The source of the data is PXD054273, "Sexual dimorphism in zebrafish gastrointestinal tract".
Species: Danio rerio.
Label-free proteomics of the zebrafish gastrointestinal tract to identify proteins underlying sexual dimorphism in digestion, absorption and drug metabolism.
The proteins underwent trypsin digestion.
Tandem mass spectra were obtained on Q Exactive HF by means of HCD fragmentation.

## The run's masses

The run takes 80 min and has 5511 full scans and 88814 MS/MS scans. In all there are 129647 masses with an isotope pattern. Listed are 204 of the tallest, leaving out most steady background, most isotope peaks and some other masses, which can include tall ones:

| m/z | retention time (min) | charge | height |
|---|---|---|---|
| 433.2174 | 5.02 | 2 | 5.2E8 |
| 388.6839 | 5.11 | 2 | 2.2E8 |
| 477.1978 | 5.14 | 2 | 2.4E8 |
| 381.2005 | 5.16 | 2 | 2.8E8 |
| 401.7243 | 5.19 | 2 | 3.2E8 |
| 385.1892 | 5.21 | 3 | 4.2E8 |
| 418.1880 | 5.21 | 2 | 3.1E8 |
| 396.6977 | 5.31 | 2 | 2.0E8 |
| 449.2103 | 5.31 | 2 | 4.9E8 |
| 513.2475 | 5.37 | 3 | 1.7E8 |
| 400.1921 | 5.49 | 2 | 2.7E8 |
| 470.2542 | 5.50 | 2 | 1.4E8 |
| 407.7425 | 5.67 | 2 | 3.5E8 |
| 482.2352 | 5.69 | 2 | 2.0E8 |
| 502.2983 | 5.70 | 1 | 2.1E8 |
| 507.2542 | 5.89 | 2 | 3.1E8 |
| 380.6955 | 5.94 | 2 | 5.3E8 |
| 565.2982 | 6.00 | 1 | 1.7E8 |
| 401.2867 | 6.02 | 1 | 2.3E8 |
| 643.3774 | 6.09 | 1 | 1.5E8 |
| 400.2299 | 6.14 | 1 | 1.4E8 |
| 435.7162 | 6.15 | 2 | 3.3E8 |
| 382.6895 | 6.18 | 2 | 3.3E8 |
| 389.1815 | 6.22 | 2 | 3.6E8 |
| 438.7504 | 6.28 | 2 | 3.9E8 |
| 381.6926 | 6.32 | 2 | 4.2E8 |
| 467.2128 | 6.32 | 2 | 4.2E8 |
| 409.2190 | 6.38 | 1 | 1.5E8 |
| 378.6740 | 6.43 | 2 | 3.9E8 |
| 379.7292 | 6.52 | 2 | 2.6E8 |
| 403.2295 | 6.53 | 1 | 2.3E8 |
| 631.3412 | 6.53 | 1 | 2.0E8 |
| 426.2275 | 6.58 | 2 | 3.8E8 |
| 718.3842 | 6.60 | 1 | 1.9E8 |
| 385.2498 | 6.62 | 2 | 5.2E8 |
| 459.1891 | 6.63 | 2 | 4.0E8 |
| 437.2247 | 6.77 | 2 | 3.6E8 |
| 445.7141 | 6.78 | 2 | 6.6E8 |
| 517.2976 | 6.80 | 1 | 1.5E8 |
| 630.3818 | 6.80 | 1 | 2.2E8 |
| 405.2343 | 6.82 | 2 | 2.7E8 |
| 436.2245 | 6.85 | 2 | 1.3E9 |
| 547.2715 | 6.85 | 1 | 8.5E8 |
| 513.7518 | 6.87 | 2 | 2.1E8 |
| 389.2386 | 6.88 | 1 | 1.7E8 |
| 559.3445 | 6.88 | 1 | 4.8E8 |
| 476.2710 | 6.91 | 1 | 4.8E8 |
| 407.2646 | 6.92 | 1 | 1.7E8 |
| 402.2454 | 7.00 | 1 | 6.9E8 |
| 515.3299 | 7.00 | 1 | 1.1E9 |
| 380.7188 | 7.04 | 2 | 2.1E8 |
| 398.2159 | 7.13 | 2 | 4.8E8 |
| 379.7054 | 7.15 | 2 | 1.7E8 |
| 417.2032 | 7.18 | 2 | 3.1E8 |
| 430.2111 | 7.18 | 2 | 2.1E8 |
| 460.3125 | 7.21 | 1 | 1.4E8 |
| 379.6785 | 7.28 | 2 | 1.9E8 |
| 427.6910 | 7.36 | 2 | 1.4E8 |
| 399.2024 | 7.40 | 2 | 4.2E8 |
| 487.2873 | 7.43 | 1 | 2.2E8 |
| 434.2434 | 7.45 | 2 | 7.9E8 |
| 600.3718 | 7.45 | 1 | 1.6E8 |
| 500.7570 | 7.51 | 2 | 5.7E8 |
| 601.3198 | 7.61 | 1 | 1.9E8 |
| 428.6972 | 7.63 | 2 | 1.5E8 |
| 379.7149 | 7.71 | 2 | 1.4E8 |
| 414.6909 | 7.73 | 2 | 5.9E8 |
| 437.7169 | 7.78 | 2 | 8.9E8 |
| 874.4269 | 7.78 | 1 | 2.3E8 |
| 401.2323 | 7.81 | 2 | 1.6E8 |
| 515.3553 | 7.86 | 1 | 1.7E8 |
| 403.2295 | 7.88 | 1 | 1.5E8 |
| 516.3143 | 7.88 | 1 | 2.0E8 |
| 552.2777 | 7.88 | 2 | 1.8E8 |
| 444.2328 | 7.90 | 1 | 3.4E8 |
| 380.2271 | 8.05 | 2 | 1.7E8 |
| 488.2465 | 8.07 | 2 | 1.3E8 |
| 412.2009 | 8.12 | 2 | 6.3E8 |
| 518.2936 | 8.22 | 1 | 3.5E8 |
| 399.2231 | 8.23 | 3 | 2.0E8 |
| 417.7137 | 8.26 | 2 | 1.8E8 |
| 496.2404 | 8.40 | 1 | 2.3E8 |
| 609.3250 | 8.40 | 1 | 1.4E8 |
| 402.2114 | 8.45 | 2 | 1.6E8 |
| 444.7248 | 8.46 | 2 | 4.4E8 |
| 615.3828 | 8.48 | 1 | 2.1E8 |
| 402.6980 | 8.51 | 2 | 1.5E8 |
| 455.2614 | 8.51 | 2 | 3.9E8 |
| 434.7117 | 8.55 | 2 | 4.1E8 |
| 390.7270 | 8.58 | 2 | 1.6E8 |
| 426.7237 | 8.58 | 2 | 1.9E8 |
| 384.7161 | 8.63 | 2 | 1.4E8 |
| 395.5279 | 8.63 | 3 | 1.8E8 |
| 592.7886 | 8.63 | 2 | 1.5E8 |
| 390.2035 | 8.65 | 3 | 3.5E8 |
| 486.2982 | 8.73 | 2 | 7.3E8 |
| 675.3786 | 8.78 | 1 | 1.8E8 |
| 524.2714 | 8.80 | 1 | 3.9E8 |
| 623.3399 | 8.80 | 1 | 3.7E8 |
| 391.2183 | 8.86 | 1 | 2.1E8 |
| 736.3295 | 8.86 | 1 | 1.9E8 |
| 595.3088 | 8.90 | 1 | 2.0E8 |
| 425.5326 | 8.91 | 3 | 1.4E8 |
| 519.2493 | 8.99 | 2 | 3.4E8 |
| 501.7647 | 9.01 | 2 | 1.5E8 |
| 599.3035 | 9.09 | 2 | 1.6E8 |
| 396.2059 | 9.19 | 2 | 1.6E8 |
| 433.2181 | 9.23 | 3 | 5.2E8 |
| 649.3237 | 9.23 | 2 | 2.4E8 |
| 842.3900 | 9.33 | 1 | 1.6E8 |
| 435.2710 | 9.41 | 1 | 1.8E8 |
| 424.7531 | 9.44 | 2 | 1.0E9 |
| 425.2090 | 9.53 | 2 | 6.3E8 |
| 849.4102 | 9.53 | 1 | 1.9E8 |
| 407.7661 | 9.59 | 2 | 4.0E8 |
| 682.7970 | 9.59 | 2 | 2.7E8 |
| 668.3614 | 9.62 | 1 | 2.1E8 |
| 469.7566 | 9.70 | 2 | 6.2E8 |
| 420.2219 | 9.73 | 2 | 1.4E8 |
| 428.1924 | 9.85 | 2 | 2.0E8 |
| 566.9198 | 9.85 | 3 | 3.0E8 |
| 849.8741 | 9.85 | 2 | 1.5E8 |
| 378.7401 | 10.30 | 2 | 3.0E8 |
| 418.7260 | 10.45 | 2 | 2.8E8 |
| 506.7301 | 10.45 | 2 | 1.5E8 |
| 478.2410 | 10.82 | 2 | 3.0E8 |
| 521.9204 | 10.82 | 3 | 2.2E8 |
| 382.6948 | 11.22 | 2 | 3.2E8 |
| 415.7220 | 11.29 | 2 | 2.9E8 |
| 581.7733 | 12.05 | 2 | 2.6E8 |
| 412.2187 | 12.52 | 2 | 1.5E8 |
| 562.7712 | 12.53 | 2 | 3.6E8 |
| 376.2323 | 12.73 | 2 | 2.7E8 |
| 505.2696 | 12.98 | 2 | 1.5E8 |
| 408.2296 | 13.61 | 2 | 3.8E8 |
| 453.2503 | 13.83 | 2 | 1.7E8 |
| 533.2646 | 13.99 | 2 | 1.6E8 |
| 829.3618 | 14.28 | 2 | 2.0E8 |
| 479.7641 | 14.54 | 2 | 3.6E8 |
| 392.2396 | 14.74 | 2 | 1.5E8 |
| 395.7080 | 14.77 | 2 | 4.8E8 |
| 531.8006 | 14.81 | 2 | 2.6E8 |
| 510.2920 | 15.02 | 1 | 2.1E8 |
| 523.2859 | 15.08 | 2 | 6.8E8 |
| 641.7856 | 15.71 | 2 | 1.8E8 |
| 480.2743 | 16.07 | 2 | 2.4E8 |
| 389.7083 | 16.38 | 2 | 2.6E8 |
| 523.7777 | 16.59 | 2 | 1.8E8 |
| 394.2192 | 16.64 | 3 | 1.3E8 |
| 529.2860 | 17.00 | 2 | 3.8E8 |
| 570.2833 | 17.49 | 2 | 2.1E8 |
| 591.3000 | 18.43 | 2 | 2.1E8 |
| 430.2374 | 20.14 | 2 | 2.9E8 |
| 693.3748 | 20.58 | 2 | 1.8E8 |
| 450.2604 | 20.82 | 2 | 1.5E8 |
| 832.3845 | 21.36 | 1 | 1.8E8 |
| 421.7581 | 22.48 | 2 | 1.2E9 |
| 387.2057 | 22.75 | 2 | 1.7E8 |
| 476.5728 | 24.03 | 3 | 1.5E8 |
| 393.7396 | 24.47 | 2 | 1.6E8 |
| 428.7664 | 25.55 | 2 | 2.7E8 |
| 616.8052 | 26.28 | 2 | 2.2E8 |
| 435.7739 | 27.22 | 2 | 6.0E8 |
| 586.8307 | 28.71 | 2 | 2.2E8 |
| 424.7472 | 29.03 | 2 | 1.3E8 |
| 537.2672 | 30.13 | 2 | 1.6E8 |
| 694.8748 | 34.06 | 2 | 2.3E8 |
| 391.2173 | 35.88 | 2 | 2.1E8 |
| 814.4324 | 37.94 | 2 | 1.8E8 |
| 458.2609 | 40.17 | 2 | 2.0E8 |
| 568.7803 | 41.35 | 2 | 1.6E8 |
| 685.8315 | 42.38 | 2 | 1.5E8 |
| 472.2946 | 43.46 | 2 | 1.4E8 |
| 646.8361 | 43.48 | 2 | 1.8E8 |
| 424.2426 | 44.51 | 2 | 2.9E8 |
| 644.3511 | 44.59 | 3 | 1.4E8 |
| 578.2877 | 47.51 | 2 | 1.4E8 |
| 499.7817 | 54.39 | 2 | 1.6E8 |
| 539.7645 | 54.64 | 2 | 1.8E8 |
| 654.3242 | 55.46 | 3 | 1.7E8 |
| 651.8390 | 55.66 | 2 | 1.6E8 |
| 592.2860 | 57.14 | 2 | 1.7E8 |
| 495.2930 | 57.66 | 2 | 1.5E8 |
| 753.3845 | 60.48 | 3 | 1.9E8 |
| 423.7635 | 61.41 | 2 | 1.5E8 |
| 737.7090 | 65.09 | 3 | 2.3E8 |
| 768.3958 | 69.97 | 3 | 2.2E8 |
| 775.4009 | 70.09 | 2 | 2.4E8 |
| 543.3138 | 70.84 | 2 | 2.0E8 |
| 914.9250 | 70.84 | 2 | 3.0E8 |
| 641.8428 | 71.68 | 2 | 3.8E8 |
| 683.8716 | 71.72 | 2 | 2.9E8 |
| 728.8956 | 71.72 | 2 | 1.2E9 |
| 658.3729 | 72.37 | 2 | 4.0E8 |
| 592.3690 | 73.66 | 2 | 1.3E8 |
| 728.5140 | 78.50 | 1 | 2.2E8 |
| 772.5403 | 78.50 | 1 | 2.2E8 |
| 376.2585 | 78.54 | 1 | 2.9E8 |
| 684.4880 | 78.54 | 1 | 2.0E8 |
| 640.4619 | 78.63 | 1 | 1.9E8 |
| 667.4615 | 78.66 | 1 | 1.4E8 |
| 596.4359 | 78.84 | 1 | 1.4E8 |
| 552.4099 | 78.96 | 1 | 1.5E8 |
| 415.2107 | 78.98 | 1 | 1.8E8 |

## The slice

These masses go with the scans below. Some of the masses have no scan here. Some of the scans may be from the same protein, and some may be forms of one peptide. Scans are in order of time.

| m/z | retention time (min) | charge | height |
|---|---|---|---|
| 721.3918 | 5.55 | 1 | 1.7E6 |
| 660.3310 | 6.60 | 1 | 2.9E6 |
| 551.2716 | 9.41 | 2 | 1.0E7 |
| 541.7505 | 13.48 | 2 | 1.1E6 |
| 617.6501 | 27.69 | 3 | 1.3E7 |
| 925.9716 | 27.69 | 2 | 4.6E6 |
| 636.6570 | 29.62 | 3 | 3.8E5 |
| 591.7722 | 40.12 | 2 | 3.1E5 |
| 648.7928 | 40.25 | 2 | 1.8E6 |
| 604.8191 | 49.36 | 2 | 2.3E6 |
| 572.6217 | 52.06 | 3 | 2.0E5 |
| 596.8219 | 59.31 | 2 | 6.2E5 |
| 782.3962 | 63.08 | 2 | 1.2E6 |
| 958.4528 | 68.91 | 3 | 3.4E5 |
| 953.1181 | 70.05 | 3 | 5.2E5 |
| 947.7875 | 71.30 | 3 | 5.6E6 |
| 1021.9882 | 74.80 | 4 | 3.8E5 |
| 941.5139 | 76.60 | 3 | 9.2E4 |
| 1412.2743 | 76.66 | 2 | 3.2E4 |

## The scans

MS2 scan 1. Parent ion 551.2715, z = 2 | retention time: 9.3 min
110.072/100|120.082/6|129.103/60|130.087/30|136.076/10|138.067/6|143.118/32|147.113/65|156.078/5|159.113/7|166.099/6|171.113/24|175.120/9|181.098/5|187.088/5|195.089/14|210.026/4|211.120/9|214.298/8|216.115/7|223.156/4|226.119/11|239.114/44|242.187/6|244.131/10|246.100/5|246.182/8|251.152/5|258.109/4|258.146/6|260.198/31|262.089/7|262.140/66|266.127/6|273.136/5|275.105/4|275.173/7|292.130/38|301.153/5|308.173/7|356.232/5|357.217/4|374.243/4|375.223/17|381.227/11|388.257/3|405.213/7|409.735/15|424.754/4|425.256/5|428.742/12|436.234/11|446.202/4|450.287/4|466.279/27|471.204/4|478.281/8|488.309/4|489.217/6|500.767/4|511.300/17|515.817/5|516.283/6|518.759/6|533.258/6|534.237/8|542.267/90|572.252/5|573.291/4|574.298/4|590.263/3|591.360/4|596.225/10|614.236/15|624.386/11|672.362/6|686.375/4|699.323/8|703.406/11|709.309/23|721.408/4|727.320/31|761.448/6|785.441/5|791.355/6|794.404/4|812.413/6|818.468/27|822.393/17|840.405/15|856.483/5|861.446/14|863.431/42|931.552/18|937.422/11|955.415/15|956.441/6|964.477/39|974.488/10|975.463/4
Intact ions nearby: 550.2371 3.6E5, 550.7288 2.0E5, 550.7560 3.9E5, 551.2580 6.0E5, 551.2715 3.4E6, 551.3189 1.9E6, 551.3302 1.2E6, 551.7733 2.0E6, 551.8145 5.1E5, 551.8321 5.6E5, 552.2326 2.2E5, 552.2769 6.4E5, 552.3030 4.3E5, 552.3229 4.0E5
Peptide: HTC[Carbamidomethyl]GGTLIDK [99%]
Ions assigned: 110.072: imm(H), 129.103: y(1)-18, 130.087: y(1)-17, 147.113: y(1), 211.120: a(2), 239.114: b(2), 244.131: y(2)-18, 262.140: y(2), 357.217: y(3)-18, 375.223: y(3), 488.309: y(4), 542.267: prec-18^2, 596.225: b(6)-18, 614.236: b(6), 686.375: y(7)-17, 699.323: a(7), 703.406: y(7), 709.309: b(7)-18, 727.320: b(7), 812.413: a(8), 822.393: b(8)-18, 840.405: b(8), 863.431: y(8), 937.422: b(9)-18, 964.477: y(9)

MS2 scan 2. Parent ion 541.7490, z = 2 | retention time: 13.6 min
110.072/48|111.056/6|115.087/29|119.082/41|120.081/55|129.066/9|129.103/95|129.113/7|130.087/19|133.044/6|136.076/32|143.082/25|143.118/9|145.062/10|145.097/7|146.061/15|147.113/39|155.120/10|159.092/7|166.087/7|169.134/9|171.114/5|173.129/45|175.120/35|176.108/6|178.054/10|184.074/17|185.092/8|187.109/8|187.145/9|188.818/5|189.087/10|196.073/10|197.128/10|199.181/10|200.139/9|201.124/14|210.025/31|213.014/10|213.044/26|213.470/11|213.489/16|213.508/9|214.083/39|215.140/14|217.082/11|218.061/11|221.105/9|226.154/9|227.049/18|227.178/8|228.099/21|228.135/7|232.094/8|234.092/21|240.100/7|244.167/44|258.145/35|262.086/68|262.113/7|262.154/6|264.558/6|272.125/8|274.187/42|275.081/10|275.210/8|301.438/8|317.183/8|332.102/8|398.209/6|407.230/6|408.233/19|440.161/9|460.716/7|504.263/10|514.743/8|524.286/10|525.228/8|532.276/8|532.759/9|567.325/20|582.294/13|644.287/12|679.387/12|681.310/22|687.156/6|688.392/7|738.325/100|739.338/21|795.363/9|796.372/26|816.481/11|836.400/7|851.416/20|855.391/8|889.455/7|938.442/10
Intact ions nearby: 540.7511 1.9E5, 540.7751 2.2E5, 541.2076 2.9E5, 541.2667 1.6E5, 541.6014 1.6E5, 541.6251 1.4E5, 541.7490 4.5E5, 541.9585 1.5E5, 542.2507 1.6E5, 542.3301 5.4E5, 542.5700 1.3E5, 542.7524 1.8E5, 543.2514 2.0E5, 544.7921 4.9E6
Peptide: GSSLGC[Carbamidomethyl]NYPK [99%]
Ions assigned: 129.103: y(1)-18, 130.087: y(1)-17, 133.044: imm(C(cam)), 136.076: imm(Y), 145.062: b(2), 147.113: y(1), 214.083: b(3)-18, 226.154: y(2)-18, 232.094: b(3), 244.167: y(2), 258.145: internal SLG, 332.102: internal GC[Carbamidomethyl]N, 407.230: y(3), 460.716: y(8)-18^2, 681.310: y(5), 738.325: y(6), 851.416: y(7), 938.442: y(8)

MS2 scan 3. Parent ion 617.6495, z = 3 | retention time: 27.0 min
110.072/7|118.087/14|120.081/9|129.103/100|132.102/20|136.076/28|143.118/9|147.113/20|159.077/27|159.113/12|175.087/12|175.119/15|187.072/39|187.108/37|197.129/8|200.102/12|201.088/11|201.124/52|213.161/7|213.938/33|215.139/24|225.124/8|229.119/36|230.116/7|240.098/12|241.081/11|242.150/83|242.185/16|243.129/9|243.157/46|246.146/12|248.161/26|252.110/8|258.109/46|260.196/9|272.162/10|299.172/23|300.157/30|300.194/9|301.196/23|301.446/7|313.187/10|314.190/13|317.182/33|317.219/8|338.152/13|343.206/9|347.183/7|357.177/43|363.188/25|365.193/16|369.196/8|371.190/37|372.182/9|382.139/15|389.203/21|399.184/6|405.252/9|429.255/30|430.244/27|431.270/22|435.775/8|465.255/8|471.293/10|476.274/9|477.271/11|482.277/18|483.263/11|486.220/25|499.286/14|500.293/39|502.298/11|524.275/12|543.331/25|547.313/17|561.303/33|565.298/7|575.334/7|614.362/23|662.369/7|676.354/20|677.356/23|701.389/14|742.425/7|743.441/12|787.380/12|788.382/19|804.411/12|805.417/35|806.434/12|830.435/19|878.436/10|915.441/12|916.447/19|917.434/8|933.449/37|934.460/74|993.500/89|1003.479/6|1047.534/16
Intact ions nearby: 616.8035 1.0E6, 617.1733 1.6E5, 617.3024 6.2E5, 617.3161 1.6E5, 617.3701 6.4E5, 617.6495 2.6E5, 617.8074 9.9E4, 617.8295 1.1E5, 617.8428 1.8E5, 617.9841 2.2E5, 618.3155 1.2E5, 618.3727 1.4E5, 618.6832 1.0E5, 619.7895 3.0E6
Peptide: HNLPLSSESGSQAISPAR [90%]
Ions assigned: 110.072: imm(H), 175.119: y(1), 252.110: b(2), 272.162: y(5)^2, 299.172: y(6)-17^2, 343.206: y(3), 347.183: b(3)-18, 365.193: b(3), 430.244: y(4), 543.331: y(5), 575.334: b(5), 614.362: y(6), 662.369: b(6), 742.425: y(7), 878.436: b(8)
Probable second peptide in the scan: DAIEQEAIDTK, charge 2, m/z 616.80; its peaks: 147.113: y(1), 187.072: b(2), 248.161: y(2), 300.157: b(3), 363.188: y(3), 476.274: y(4), 547.313: y(5), 676.354: y(6), 804.411: y(7), 933.449: y(8)

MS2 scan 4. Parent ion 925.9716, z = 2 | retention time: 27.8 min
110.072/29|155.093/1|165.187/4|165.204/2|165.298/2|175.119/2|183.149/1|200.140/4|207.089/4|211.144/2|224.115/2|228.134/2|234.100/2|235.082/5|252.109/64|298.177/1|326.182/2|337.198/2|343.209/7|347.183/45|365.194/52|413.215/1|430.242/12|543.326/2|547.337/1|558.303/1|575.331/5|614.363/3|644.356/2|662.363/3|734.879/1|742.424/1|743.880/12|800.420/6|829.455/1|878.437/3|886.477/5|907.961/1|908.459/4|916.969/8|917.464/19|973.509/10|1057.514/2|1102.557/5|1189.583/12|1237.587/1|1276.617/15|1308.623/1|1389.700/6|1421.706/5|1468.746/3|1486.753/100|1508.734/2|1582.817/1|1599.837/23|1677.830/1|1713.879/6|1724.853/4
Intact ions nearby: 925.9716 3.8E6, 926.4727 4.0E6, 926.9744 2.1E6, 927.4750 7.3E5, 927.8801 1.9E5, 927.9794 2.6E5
The same neutral mass as scan 3, at another charge. The peaks in common include scan 3's b(6), b(8), y(1), y(3), y(4), y(5), y(6) and y(7).
Peptide: HNLPLSSESGSQAISPAR [99%]
Ions assigned: 110.072: imm(H), 175.119: y(1), 183.149: internal LP-28, 200.140: internal NL-28, 211.144: internal LP, 224.115: a(2), 228.134: internal NL, 234.100: b(2)-18, 235.082: b(2)-17, 252.109: b(2), 298.177: internal PLS, 326.182: y(3)-17, 337.198: a(3), 343.209: y(3), 347.183: b(3)-18, 365.194: b(3), 413.215: y(4)-17, 430.242: y(4), 543.326: y(5), 547.337: a(5), 558.303: b(5)-17, 575.331: b(5), 614.363: y(6), 644.356: b(6)-18, 662.363: b(6), 734.879: y(15)-18^2, 742.424: y(7), 743.880: y(15)^2, 800.420: y(16)^2, 829.455: y(8), 878.437: b(8), 886.477: y(9), 916.969: prec-18^2, 917.464: prec-17^2, 973.509: y(10), 1102.557: y(11), 1189.583: y(12), 1237.587: b(12), 1276.617: y(13), 1308.623: b(13), 1389.700: y(14), 1421.706: b(14), 1468.746: y(15)-18, 1486.753: y(15), 1508.734: b(15), 1582.817: y(16)-17, 1599.837: y(16), 1713.879: y(17)

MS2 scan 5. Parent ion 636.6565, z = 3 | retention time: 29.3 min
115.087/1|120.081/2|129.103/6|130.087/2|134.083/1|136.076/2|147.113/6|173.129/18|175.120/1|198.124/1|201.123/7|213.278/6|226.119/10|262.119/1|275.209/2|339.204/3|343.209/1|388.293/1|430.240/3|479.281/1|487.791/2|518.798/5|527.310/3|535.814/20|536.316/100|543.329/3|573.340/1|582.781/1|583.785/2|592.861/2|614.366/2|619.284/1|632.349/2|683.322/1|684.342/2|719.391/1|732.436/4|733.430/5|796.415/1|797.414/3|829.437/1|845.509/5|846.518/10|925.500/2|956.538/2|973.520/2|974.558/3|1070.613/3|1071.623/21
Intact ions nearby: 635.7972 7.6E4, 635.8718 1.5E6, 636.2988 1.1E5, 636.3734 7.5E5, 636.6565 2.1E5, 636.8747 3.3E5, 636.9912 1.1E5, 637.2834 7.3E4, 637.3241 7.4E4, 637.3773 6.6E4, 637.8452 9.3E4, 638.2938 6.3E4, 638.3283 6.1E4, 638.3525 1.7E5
Peptide: H[Carbamidomethyl]NLPLSSESGSQAISPAR [25%]; or [Carbamidomethyl]-HNLPLSSESGSQAISPAR [10%]
Localization is not certain.
Ions assigned, assuming the first: 175.120: y(1), 343.209: y(3), 430.240: y(4), 543.329: y(5), 583.785: b(11)^2, 614.366: y(6), 632.349: b(5), 683.322: b(13)^2, 719.391: b(6), 829.437: y(8), 973.520: y(10)

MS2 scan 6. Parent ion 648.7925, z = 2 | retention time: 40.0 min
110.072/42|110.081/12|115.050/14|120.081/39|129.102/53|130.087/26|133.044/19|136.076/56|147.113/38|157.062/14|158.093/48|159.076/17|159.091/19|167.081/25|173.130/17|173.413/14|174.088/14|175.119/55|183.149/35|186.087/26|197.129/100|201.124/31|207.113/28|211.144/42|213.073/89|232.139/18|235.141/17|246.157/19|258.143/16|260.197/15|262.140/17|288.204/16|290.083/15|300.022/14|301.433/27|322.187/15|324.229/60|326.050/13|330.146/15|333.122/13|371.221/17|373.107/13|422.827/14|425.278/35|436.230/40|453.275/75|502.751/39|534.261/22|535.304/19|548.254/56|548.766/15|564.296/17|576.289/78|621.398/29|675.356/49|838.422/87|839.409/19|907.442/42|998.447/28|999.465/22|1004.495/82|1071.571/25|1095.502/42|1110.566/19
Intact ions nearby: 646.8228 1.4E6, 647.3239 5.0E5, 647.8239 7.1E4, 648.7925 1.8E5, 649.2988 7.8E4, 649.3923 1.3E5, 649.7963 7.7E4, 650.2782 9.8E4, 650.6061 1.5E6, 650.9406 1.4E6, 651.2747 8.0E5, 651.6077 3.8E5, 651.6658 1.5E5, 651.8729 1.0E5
Peptide: NSPC[Carbamidomethyl]YVTGWGR [99%]
Ions assigned: 133.044: imm(C(cam)), 136.076: imm(Y), 158.093: y(1)-17, 159.091: imm(W), 174.088: a(2), 175.119: y(1), 232.139: y(2), 258.143: internal VTG, 548.254: y(9)^2, 576.289: y(5), 675.356: y(6), 838.422: y(7), 998.447: y(8), 1095.502: y(9)

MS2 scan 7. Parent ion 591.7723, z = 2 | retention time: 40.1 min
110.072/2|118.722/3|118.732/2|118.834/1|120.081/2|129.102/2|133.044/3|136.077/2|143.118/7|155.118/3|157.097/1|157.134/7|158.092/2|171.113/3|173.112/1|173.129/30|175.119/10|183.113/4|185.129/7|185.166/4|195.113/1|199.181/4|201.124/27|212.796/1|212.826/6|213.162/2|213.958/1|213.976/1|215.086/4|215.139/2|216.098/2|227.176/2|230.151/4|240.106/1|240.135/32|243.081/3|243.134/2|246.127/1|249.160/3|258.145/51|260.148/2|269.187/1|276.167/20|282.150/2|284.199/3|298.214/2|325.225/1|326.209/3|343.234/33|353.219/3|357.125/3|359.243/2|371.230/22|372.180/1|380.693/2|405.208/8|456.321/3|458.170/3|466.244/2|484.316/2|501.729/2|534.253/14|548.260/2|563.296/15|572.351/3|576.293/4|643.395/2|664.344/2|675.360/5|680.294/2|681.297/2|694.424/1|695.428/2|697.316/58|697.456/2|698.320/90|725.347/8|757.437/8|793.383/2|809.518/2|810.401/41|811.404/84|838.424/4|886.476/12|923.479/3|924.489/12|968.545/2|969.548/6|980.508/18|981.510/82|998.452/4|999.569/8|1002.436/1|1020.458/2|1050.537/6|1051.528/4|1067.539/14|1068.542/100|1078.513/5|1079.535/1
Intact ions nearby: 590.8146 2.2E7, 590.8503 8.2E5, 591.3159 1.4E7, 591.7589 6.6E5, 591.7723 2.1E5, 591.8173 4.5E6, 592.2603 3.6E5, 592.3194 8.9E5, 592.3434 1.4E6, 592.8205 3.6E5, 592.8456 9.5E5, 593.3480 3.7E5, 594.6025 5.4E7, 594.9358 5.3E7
Against scan 6, this peptide measures about 114.04 Da lighter. Shared peaks include that scan's y(1), y(5), y(6), y(7), y(8) and y(9)^2.
Peptide: SPC[Carbamidomethyl]YVTGWGR [65%]
Ions assigned: 133.044: imm(C(cam)), 136.077: imm(Y), 157.097: a(2), 158.092: y(1)-17, 175.119: y(1), 548.260: y(9)^2, 576.293: y(5), 675.360: y(6), 838.424: y(7), 998.452: y(8)

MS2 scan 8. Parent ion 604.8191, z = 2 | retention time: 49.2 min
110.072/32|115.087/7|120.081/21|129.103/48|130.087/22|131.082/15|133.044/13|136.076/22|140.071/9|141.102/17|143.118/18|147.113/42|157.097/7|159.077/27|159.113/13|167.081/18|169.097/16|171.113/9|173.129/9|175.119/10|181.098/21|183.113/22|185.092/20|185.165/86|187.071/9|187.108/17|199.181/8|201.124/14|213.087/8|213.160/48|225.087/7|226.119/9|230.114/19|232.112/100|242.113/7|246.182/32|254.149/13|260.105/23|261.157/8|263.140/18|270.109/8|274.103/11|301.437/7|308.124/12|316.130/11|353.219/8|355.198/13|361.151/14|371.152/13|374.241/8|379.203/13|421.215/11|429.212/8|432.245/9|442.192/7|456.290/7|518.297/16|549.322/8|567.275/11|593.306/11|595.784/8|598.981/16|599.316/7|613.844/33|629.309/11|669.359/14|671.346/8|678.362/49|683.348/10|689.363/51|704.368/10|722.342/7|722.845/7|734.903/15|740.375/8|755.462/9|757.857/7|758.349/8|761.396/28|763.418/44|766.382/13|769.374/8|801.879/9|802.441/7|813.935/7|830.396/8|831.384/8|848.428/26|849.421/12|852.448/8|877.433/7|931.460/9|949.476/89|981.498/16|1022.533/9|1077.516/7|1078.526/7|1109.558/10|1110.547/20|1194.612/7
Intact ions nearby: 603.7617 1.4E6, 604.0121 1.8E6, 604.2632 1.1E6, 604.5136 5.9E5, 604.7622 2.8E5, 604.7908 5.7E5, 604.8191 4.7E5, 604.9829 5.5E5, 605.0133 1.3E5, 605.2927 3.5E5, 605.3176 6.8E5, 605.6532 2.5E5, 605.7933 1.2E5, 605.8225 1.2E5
Peptide: VSGYIPW[Dioxidation]INK [40%]
Ions assigned: 129.103: y(1)-18, 130.087: y(1)-17, 136.076: imm(Y), 147.113: y(1), 159.113: a(2), 169.097: b(2)-18, 187.108: b(2), 226.119: b(3)-18, 261.157: y(2), 374.241: y(3), 599.316: b(6)-18, 689.363: y(5), 802.441: y(6), 1022.533: y(8), 1109.558: y(9)

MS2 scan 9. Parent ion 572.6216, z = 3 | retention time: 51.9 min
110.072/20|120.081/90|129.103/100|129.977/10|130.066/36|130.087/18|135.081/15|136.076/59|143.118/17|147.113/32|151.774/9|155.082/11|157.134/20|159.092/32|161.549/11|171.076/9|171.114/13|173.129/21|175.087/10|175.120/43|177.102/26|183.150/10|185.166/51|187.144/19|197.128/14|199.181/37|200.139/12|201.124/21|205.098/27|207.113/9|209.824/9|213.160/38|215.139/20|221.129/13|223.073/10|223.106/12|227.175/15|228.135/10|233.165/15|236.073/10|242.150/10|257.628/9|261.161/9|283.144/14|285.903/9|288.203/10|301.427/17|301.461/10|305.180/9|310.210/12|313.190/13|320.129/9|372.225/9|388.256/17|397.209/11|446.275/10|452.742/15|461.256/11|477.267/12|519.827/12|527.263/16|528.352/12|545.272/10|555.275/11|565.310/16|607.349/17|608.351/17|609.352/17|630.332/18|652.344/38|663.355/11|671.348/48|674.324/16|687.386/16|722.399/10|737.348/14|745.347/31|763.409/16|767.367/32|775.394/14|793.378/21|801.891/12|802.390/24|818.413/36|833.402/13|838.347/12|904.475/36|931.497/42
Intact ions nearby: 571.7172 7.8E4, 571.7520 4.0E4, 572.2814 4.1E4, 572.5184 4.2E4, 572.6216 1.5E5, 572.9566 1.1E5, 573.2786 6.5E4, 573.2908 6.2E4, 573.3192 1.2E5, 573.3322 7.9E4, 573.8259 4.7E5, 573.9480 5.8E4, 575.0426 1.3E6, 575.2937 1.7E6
Peptide: IIVH[Carbamidomethyl]ENWDSYNIR [40%]; or IIVHE[Carbamidomethyl]NWDSYNIR [30%]
Localization is not certain.
Ions assigned, assuming the first: 110.072: imm(H), 136.076: imm(Y), 159.092: imm(W), 175.120: y(1), 199.181: a(2), 227.175: b(2), 288.203: y(2), 565.310: y(4), 652.344: y(5), 745.347: y(11)^2, 763.409: b(6), 767.367: y(6), 793.378: y(12)-17^2, 801.891: y(12)^2

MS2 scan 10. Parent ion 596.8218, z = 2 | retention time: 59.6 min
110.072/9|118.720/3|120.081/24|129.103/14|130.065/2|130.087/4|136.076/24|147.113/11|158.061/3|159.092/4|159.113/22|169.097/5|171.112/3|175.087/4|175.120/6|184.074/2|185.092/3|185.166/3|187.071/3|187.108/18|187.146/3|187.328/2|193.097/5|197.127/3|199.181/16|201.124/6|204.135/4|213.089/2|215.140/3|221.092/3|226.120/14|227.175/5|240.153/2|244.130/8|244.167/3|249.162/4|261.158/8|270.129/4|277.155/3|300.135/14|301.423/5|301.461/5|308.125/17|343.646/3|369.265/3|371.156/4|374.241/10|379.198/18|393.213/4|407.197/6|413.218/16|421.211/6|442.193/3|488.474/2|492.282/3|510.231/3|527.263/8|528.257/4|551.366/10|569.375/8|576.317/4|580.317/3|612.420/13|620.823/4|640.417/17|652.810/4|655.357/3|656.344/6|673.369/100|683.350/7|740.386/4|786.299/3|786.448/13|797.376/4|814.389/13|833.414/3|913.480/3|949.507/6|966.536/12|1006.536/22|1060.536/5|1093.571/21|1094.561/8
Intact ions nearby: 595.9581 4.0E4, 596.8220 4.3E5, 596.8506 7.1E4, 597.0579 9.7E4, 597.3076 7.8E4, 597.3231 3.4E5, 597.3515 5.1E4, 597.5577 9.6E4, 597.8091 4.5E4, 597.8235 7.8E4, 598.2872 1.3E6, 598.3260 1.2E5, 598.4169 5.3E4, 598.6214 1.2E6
Peptide: VSGYIPW[Oxidation]INK [75%]
Ions assigned: 129.103: y(1)-18, 130.087: y(1)-17, 136.076: imm(Y), 147.113: y(1), 159.092: imm(W), 159.113: a(2), 169.097: b(2)-18, 187.108: b(2), 193.097: internal GY-28, 221.092: internal GY, 226.120: b(3)-18, 244.130: b(3), 249.162: internal YI-28, 261.158: y(2), 277.155: internal YI, 300.135: internal PW[Oxidation], 308.125: internal SGY, 374.241: y(3), 379.198: a(4), 407.197: b(4), 413.218: internal IPW[Oxidation], 421.211: internal SGYI, 527.263: internal PW[Oxidation]IN, 576.317: y(4), 656.344: y(5)-17, 673.369: y(5), 786.448: y(6), 949.507: y(7), 1006.536: y(8), 1093.571: y(9)

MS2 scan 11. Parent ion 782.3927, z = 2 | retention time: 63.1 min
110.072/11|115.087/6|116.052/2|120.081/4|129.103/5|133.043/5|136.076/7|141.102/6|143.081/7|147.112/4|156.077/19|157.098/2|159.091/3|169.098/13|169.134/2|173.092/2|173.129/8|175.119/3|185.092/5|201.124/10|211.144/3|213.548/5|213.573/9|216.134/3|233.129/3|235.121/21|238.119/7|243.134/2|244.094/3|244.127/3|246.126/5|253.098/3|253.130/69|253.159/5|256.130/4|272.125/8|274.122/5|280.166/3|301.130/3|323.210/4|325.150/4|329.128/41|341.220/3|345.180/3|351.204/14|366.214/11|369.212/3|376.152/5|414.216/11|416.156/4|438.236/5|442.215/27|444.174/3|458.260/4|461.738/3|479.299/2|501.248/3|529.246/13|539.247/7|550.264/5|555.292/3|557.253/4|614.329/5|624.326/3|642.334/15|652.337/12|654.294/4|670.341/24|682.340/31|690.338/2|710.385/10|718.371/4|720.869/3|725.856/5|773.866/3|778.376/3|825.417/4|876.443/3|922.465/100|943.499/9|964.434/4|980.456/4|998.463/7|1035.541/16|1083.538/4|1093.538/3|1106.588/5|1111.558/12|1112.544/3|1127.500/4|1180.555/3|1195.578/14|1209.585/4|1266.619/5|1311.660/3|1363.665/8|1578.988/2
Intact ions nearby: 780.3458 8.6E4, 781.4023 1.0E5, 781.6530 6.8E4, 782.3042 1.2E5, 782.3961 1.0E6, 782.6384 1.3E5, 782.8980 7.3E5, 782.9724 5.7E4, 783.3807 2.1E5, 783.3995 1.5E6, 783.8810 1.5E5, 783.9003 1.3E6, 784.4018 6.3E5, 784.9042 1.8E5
Peptide: ISPAC[Carbamidomethyl]LPDSGSILPH [99%]
Ions assigned: 110.072: imm(H), 133.043: imm(C(cam)), 141.102: internal PA-28, 156.077: y(1), 157.098: internal SP-28, 169.098: internal PA, 173.129: a(2), 185.092: internal SP, 201.124: b(2), 211.144: internal LP, 235.121: y(2)-18, 238.119: internal SPA-18, 246.126: internal C[Carbamidomethyl]L-28, 253.130: y(2), 256.130: internal SPA, 274.122: internal C[Carbamidomethyl]L, 280.166: b(3)-18, 329.128: internal PAC[Carbamidomethyl], 341.220: a(4), 345.180: internal SGSI, 351.204: b(4)-18, 366.214: y(3), 369.212: b(4), 442.215: internal PAC[Carbamidomethyl]L, 444.174: internal PDSGS, 461.738: y(9)^2, 479.299: y(4), 501.248: a(5), 529.246: b(5), 624.326: b(6)-18, 642.334: b(6), 654.294: internal PAC[Carbamidomethyl]LPD, 682.340: y(13)^2, 710.385: y(7), 725.856: y(14)^2, 825.417: y(8), 922.465: y(9), 980.456: b(10)-18, 998.463: b(10), 1035.541: y(10), 1195.578: y(11), 1266.619: y(12), 1311.660: b(13), 1363.665: y(13)

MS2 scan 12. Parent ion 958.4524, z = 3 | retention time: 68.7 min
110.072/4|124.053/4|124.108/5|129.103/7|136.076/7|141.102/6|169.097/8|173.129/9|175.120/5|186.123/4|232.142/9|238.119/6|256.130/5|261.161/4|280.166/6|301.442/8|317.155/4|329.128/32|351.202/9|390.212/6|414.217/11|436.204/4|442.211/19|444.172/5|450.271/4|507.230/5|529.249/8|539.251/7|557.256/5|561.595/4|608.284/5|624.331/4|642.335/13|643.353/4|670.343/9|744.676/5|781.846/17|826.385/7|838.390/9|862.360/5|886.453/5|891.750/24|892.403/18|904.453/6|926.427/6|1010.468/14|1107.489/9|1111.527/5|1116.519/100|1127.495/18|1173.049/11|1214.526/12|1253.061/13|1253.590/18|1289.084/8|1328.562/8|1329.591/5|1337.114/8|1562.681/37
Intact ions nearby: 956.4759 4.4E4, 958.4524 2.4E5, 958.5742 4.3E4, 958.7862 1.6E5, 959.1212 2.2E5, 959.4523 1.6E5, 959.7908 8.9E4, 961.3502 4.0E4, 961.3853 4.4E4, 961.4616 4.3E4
Compared with scan 11, the neutral mass is about 1309.56 Da heavier. Shared peaks include that scan's b(5) and b(6). Moved by the same mass, divided by the ion's charge: scan 11's y(2) to 1562.681 (y(13) here), y(9)^2 to 1116.519 (y(20)^2 here), y(13)^2 to 1337.114 (y(24)^2 here).
Peptide: ISPAC[Carbamidomethyl]LPDSGSILPHNSPC[Carbamidomethyl]YVTGW[Dioxidation]GR [85%]
Ions assigned: 110.072: imm(H), 136.076: imm(Y), 141.102: internal PA-28, 169.097: internal PA, 173.129: a(2), 175.120: y(1), 232.142: y(2), 238.119: internal SPA-18, 256.130: internal SPA, 280.166: b(3)-18, 329.128: internal PAC[Carbamidomethyl], 351.202: b(4)-18, 442.211: internal PAC[Carbamidomethyl]L, 444.172: internal PDSGS, 507.230: y(4), 529.249: b(5), 557.256: internal PDSGSI, 608.284: y(5), 642.335: b(6), 781.846: y(13)^2, 838.390: y(14)^2, 891.750: y(24)^3, 1010.468: y(18)^2, 1107.489: y(20)-18^2, 1116.519: y(20)^2, 1127.495: y(9), 1173.049: y(21)^2, 1214.526: y(10), 1253.061: y(22)^2, 1328.562: y(11), 1337.114: y(24)^2, 1562.681: y(13)

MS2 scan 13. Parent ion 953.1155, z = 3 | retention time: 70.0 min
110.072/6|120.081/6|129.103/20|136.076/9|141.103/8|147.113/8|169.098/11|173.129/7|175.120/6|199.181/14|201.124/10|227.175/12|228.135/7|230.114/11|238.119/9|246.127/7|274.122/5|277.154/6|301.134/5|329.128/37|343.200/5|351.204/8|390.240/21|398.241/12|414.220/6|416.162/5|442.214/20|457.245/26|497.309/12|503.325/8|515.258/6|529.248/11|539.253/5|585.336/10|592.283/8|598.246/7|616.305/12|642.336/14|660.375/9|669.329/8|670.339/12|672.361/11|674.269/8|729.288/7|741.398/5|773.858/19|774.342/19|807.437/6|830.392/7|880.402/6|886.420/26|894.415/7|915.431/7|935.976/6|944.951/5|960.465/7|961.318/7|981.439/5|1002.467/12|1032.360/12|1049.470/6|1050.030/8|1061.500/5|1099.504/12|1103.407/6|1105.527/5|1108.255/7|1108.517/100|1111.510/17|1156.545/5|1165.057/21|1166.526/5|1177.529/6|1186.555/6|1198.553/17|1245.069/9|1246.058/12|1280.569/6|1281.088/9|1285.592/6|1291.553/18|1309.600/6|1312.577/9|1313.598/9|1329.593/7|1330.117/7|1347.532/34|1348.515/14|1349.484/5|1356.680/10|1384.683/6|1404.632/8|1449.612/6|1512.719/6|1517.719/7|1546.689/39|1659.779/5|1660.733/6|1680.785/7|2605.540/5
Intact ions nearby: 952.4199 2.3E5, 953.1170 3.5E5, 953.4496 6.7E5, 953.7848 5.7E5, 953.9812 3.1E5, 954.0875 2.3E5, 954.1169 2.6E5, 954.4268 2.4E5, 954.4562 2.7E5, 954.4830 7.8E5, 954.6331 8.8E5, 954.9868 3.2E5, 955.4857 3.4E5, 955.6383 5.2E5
Against scan 12, the neutral mass is about 16.01 Da lighter. Recurring here: that scan's b(5), b(6) and y(1). Shifted by that mass, divided by the ion's charge: that scan's y(5) to 592.283, y(11) to 1312.577, y(13) to 1546.689, y(13)^2 to 773.858, y(14)^2 to 830.392.
Peptide: ISPAC[Carbamidomethyl]LPDSGSILPHNSPC[Carbamidomethyl]YVTGW[Oxidation]GR [70%]
Ions assigned: 110.072: imm(H), 136.076: imm(Y), 173.129: a(2), 175.120: y(1), 201.124: b(2), 329.128: internal PAC[Carbamidomethyl], 351.204: b(4)-18, 416.162: internal SPAC[Carbamidomethyl], 442.214: internal PAC[Carbamidomethyl]L, 529.248: b(5), 592.283: y(5), 642.336: b(6), 773.858: y(13)^2, 830.392: y(14)^2, 886.420: y(24)^3, 915.431: y(25)^3, 1002.467: b(19)^2, 1099.504: y(20)-18^2, 1108.517: y(20)^2, 1111.510: y(9), 1156.545: y(21)-17^2, 1165.057: y(21)^2, 1198.553: b(12), 1245.069: y(22)^2, 1280.569: y(23)^2, 1312.577: y(11), 1313.598: b(24)^2, 1449.612: y(12), 1546.689: y(13), 1659.779: y(14)

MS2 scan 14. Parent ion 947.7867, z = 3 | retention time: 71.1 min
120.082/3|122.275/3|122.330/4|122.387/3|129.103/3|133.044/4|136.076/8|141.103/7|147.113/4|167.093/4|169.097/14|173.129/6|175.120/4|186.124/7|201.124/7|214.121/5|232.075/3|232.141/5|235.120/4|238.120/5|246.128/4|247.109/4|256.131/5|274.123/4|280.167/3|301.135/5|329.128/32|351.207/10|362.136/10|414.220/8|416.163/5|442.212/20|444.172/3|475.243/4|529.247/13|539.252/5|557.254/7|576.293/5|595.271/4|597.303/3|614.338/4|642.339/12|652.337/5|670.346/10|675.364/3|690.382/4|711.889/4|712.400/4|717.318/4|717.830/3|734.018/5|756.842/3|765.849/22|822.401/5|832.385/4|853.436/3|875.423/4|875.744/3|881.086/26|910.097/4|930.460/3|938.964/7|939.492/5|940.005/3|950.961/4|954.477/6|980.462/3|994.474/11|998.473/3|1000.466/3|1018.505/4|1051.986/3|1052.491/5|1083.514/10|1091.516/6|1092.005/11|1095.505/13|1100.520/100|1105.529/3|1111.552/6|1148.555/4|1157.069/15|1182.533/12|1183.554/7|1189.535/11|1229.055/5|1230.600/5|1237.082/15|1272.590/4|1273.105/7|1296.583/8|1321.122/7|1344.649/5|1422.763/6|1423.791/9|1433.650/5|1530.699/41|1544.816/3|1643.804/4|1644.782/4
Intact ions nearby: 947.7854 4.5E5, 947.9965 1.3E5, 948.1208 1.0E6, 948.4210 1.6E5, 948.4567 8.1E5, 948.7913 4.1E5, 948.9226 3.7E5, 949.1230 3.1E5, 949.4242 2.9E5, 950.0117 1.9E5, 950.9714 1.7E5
Against scan 12, this peptide measures about 32.00 Da lighter. The peaks in common include scan 12's b(5), b(6), y(1) and y(2). Shifted by that mass: scan 12's y(4) to 475.243, y(5) to 576.293, y(9) to 1095.505, y(10) to 1182.533, y(11) to 1296.583.
Peptide: ISPAC[Carbamidomethyl]LPDSGSILPHNSPC[Carbamidomethyl]YVTGWGR [99%]
Ions assigned: 133.044: imm(C(cam)), 136.076: imm(Y), 141.103: internal PA-28, 169.097: internal PA, 173.129: a(2), 175.120: y(1), 201.124: b(2), 232.075: internal AC[Carbamidomethyl], 232.141: y(2), 235.120: internal PH, 238.120: y(4)^2, 246.128: internal C[Carbamidomethyl]L-28, 256.131: internal SPA, 274.123: internal C[Carbamidomethyl]L, 280.167: b(3)-18, 329.128: internal PAC[Carbamidomethyl], 351.207: b(4)-18, 416.163: internal SPAC[Carbamidomethyl], 442.212: internal PAC[Carbamidomethyl]L, 444.172: internal PDSGS, 475.243: y(4), 529.247: b(5), 539.252: y(9)-18^2, 576.293: y(5), 614.338: a(6), 642.339: b(6), 675.364: y(6), 717.318: y(12)^2, 756.842: y(13)-18^2, 765.849: y(13)^2, 822.401: y(14)^2, 881.086: y(24)^3, 910.097: y(25)^3, 950.961: y(17)^2, 980.462: b(10)-18, 994.474: y(18)^2, 998.473: b(10), 1051.986: y(19)^2, 1052.491: y(19)^2 isotope, 1091.516: y(20)-18^2, 1092.005: y(20)-17^2, 1095.505: y(9), 1100.520: y(20)^2, 1148.555: y(21)-17^2, 1157.069: y(21)^2, 1182.533: y(10), 1237.082: y(22)^2, 1272.590: y(23)^2, 1296.583: y(11), 1321.122: y(24)^2, 1433.650: y(12), 1530.699: y(13), 1643.804: y(14)

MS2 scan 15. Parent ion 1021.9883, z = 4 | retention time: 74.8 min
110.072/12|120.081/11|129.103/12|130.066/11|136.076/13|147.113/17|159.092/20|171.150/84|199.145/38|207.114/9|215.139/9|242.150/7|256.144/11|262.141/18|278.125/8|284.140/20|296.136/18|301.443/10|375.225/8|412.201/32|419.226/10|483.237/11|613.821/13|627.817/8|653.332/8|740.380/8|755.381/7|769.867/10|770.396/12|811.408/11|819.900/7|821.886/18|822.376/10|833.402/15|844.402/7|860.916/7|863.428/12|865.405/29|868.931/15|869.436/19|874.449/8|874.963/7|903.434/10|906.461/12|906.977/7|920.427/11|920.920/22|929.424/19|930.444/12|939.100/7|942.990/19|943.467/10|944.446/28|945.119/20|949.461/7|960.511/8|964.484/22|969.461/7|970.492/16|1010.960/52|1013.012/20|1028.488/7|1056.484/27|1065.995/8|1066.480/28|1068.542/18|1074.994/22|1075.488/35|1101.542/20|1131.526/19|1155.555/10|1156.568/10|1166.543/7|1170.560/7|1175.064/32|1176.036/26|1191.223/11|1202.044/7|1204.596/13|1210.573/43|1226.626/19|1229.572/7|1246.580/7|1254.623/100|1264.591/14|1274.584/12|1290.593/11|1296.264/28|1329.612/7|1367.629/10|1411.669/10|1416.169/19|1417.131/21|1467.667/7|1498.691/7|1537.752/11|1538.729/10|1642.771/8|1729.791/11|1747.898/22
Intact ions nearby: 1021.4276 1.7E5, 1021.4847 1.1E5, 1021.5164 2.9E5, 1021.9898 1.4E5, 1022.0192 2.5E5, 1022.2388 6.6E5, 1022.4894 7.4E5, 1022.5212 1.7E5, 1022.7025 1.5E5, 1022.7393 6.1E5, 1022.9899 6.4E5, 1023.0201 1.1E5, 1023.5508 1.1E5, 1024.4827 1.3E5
Against scan 1, the neutral mass is about 2983.40 Da heavier. The peaks in common include scan 1's y(1), y(2), y(3), y(8) and y(9).
Peptide: VVGGSDVRPNSWPWQASLQYQSGSSFYHTC[Carbamidomethyl]GGTLIDK [99%]
Ions assigned: 110.072: imm(H), 120.081: imm(F), 129.103: y(1)-18, 136.076: imm(Y), 147.113: y(1), 159.092: imm(W), 171.150: a(2), 199.145: b(2), 215.139: internal TL, 242.150: internal LQ, 256.144: internal WP-28, 262.141: y(2), 284.140: internal WP, 375.225: y(3), 412.201: internal PWQ, 483.237: internal PWQA, 627.817: b(12)^2, 821.886: y(15)^2, 833.402: b(15)^2, 863.428: y(8), 865.405: y(16)^2, 868.931: b(16)^2, 869.436: b(16)^2 isotope, 903.434: b(17)-18^2, 920.427: y(17)-18^2, 920.920: y(17)-17^2, 929.424: y(17)^2, 944.446: y(25)^3, 964.484: y(9), 1010.960: y(18)^2, 1065.995: y(19)-18^2, 1066.480: y(19)-17^2, 1068.542: b(11), 1074.994: y(19)^2, 1075.488: y(19)^2 isotope, 1101.542: y(10), 1131.526: y(20)^2, 1166.543: y(21)-17^2, 1175.064: y(21)^2, 1202.044: y(22)-17^2, 1210.573: y(22)^2, 1226.626: a(12), 1246.580: y(11)-18, 1254.623: b(12), 1264.591: y(11), 1274.584: y(23)^2, 1296.264: y(35)^3, 1367.629: y(24)^2, 1411.669: y(12), 1416.169: y(25)^2, 1498.691: y(13), 1537.752: b(14), 1642.771: y(15), 1729.791: y(16)

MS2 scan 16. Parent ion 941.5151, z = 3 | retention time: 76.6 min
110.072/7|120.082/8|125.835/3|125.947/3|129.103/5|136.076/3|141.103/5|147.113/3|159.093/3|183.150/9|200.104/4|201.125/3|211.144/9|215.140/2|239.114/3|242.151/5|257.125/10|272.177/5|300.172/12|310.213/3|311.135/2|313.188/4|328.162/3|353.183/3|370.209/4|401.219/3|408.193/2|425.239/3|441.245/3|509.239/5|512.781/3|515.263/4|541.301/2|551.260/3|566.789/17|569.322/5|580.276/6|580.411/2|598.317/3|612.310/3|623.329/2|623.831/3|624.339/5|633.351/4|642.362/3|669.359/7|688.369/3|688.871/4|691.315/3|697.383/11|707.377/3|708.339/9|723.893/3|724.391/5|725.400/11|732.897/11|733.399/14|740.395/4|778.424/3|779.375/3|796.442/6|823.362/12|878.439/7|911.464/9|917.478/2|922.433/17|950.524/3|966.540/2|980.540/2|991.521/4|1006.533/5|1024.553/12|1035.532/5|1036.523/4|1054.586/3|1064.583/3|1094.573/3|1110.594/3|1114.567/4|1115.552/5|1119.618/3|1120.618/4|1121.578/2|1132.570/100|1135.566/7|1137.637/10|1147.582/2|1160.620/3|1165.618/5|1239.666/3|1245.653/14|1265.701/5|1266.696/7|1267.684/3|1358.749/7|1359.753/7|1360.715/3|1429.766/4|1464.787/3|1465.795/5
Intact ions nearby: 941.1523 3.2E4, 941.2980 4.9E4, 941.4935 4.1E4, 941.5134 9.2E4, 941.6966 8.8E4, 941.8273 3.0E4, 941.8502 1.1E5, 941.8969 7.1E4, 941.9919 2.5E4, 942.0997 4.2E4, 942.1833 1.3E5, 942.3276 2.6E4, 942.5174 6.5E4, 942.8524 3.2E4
Peptide: LWTGGPIADILQQALLPIVDQATC[Carbamidomethyl]TK [90%]
Ions assigned: 129.103: y(1)-18, 147.113: y(1), 159.093: imm(W), 183.150: internal PI-28, 200.104: internal QA, 211.144: internal PI, 242.151: internal LQ, 257.125: internal QQ, 272.177: a(2), 300.172: b(2), 310.213: internal PIV, 313.188: internal QAL, 328.162: internal QQA, 370.209: internal LQQ, 401.219: b(3), 408.193: y(3), 425.239: internal PIVD, 441.245: internal LQQA, 509.239: y(4), 515.263: b(5), 566.789: y(10)^2, 580.276: y(5), 612.310: b(6), 623.329: y(11)^2, 623.831: y(11)^2 isotope, 624.339: internal PIVDQA, 691.315: y(6)-17, 708.339: y(6), 725.400: b(7), 778.424: b(8)-18, 796.442: b(8), 823.362: y(7), 911.464: b(9), 922.433: y(8), 1006.533: b(10)-18, 1024.553: b(10), 1114.567: y(10)-18, 1115.552: y(10)-17, 1119.618: b(11)-18, 1132.570: y(10), 1137.637: b(11), 1245.653: y(11), 1265.701: b(12), 1266.696: b(12) isotope, 1358.749: y(12), 1359.753: y(12) isotope, 1429.766: y(13), 1464.787: b(14)

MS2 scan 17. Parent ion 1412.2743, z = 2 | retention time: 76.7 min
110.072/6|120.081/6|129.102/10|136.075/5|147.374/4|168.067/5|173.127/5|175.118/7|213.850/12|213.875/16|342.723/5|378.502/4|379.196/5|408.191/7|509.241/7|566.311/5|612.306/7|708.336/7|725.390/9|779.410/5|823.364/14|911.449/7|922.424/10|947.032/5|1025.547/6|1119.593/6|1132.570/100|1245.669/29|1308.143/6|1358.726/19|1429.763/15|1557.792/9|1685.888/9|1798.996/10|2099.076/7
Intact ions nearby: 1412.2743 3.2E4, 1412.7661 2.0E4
Peptide: LWTGGPIADILQQALLPIVDQATC[Carbamidomethyl]TK via the M+1 peak [90%]
Ions assigned: 129.102: y(1)-18, 408.191: y(3), 509.241: y(4), 612.306: b(6), 708.336: y(6), 725.390: b(7), 779.410: y(14)^2, 823.364: y(7), 911.449: b(9), 922.424: y(8), 1132.570: y(10), 1245.669: y(11), 1358.726: y(12), 1429.763: y(13), 1685.888: y(15), 1798.996: y(16)

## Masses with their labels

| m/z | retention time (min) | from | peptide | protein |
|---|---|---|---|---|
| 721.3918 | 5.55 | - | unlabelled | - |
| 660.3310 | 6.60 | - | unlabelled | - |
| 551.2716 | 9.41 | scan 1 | HTC[Carbamidomethyl]GGTLIDK | ela2 |
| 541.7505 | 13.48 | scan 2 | GSSLGC[Carbamidomethyl]NYPK | ela2 |
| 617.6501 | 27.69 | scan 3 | HNLPLSSESGSQAISPAR | ela2 |
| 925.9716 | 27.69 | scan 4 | HNLPLSSESGSQAISPAR | ela2 |
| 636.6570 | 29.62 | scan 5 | H[Carbamidomethyl]NLPLSSESGSQAISPAR (only a guess) | ela2, if the peptide is right |
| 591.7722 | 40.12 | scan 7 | SPC[Carbamidomethyl]YVTGWGR (uncertain) | ela2, if the peptide is right |
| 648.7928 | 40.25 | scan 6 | NSPC[Carbamidomethyl]YVTGWGR | ela2 |
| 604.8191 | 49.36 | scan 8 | VSGYIPW[Dioxidation]INK (only a guess) | ela2, if the peptide is right |
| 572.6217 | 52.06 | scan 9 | IIVH[Carbamidomethyl]ENWDSYNIR (only a guess) | ela2, if the peptide is right |
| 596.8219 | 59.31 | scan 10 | VSGYIPW[Oxidation]INK (uncertain) | ela2, if the peptide is right |
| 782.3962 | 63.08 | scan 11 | ISPAC[Carbamidomethyl]LPDSGSILPH | ela2 |
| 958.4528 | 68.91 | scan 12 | ISPAC[Carbamidomethyl]LPDSGSILPHNSPC[Carbamidomethyl]YVTGW[Dioxidation]GR | ela2 |
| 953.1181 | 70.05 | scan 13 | ISPAC[Carbamidomethyl]LPDSGSILPHNSPC[Carbamidomethyl]YVTGW[Oxidation]GR (uncertain) | ela2, if the peptide is right |
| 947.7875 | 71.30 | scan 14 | ISPAC[Carbamidomethyl]LPDSGSILPHNSPC[Carbamidomethyl]YVTGWGR | ela2 |
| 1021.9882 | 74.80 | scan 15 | VVGGSDVRPNSWPWQASLQYQSGSSFYHTC[Carbamidomethyl]GGTLIDK | ela2 |
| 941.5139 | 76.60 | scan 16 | LWTGGPIADILQQALLPIVDQATC[Carbamidomethyl]TK | ela2 |
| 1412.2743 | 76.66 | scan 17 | LWTGGPIADILQQALLPIVDQATC[Carbamidomethyl]TK via the M+1 peak | ela2 |

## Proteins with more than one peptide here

- Scans 1, 2, 3, 4, 6, 11, 12, 14, 15, 16 and 17: 8 peptides of pancreatic elastase II (ela2, F1Q5I4). These scans cover residues 28-64, 86-103, 134-185 and 235-244 of its 266 residues. Scans 5, 7, 8, 9, 10 and 13 may belong here too.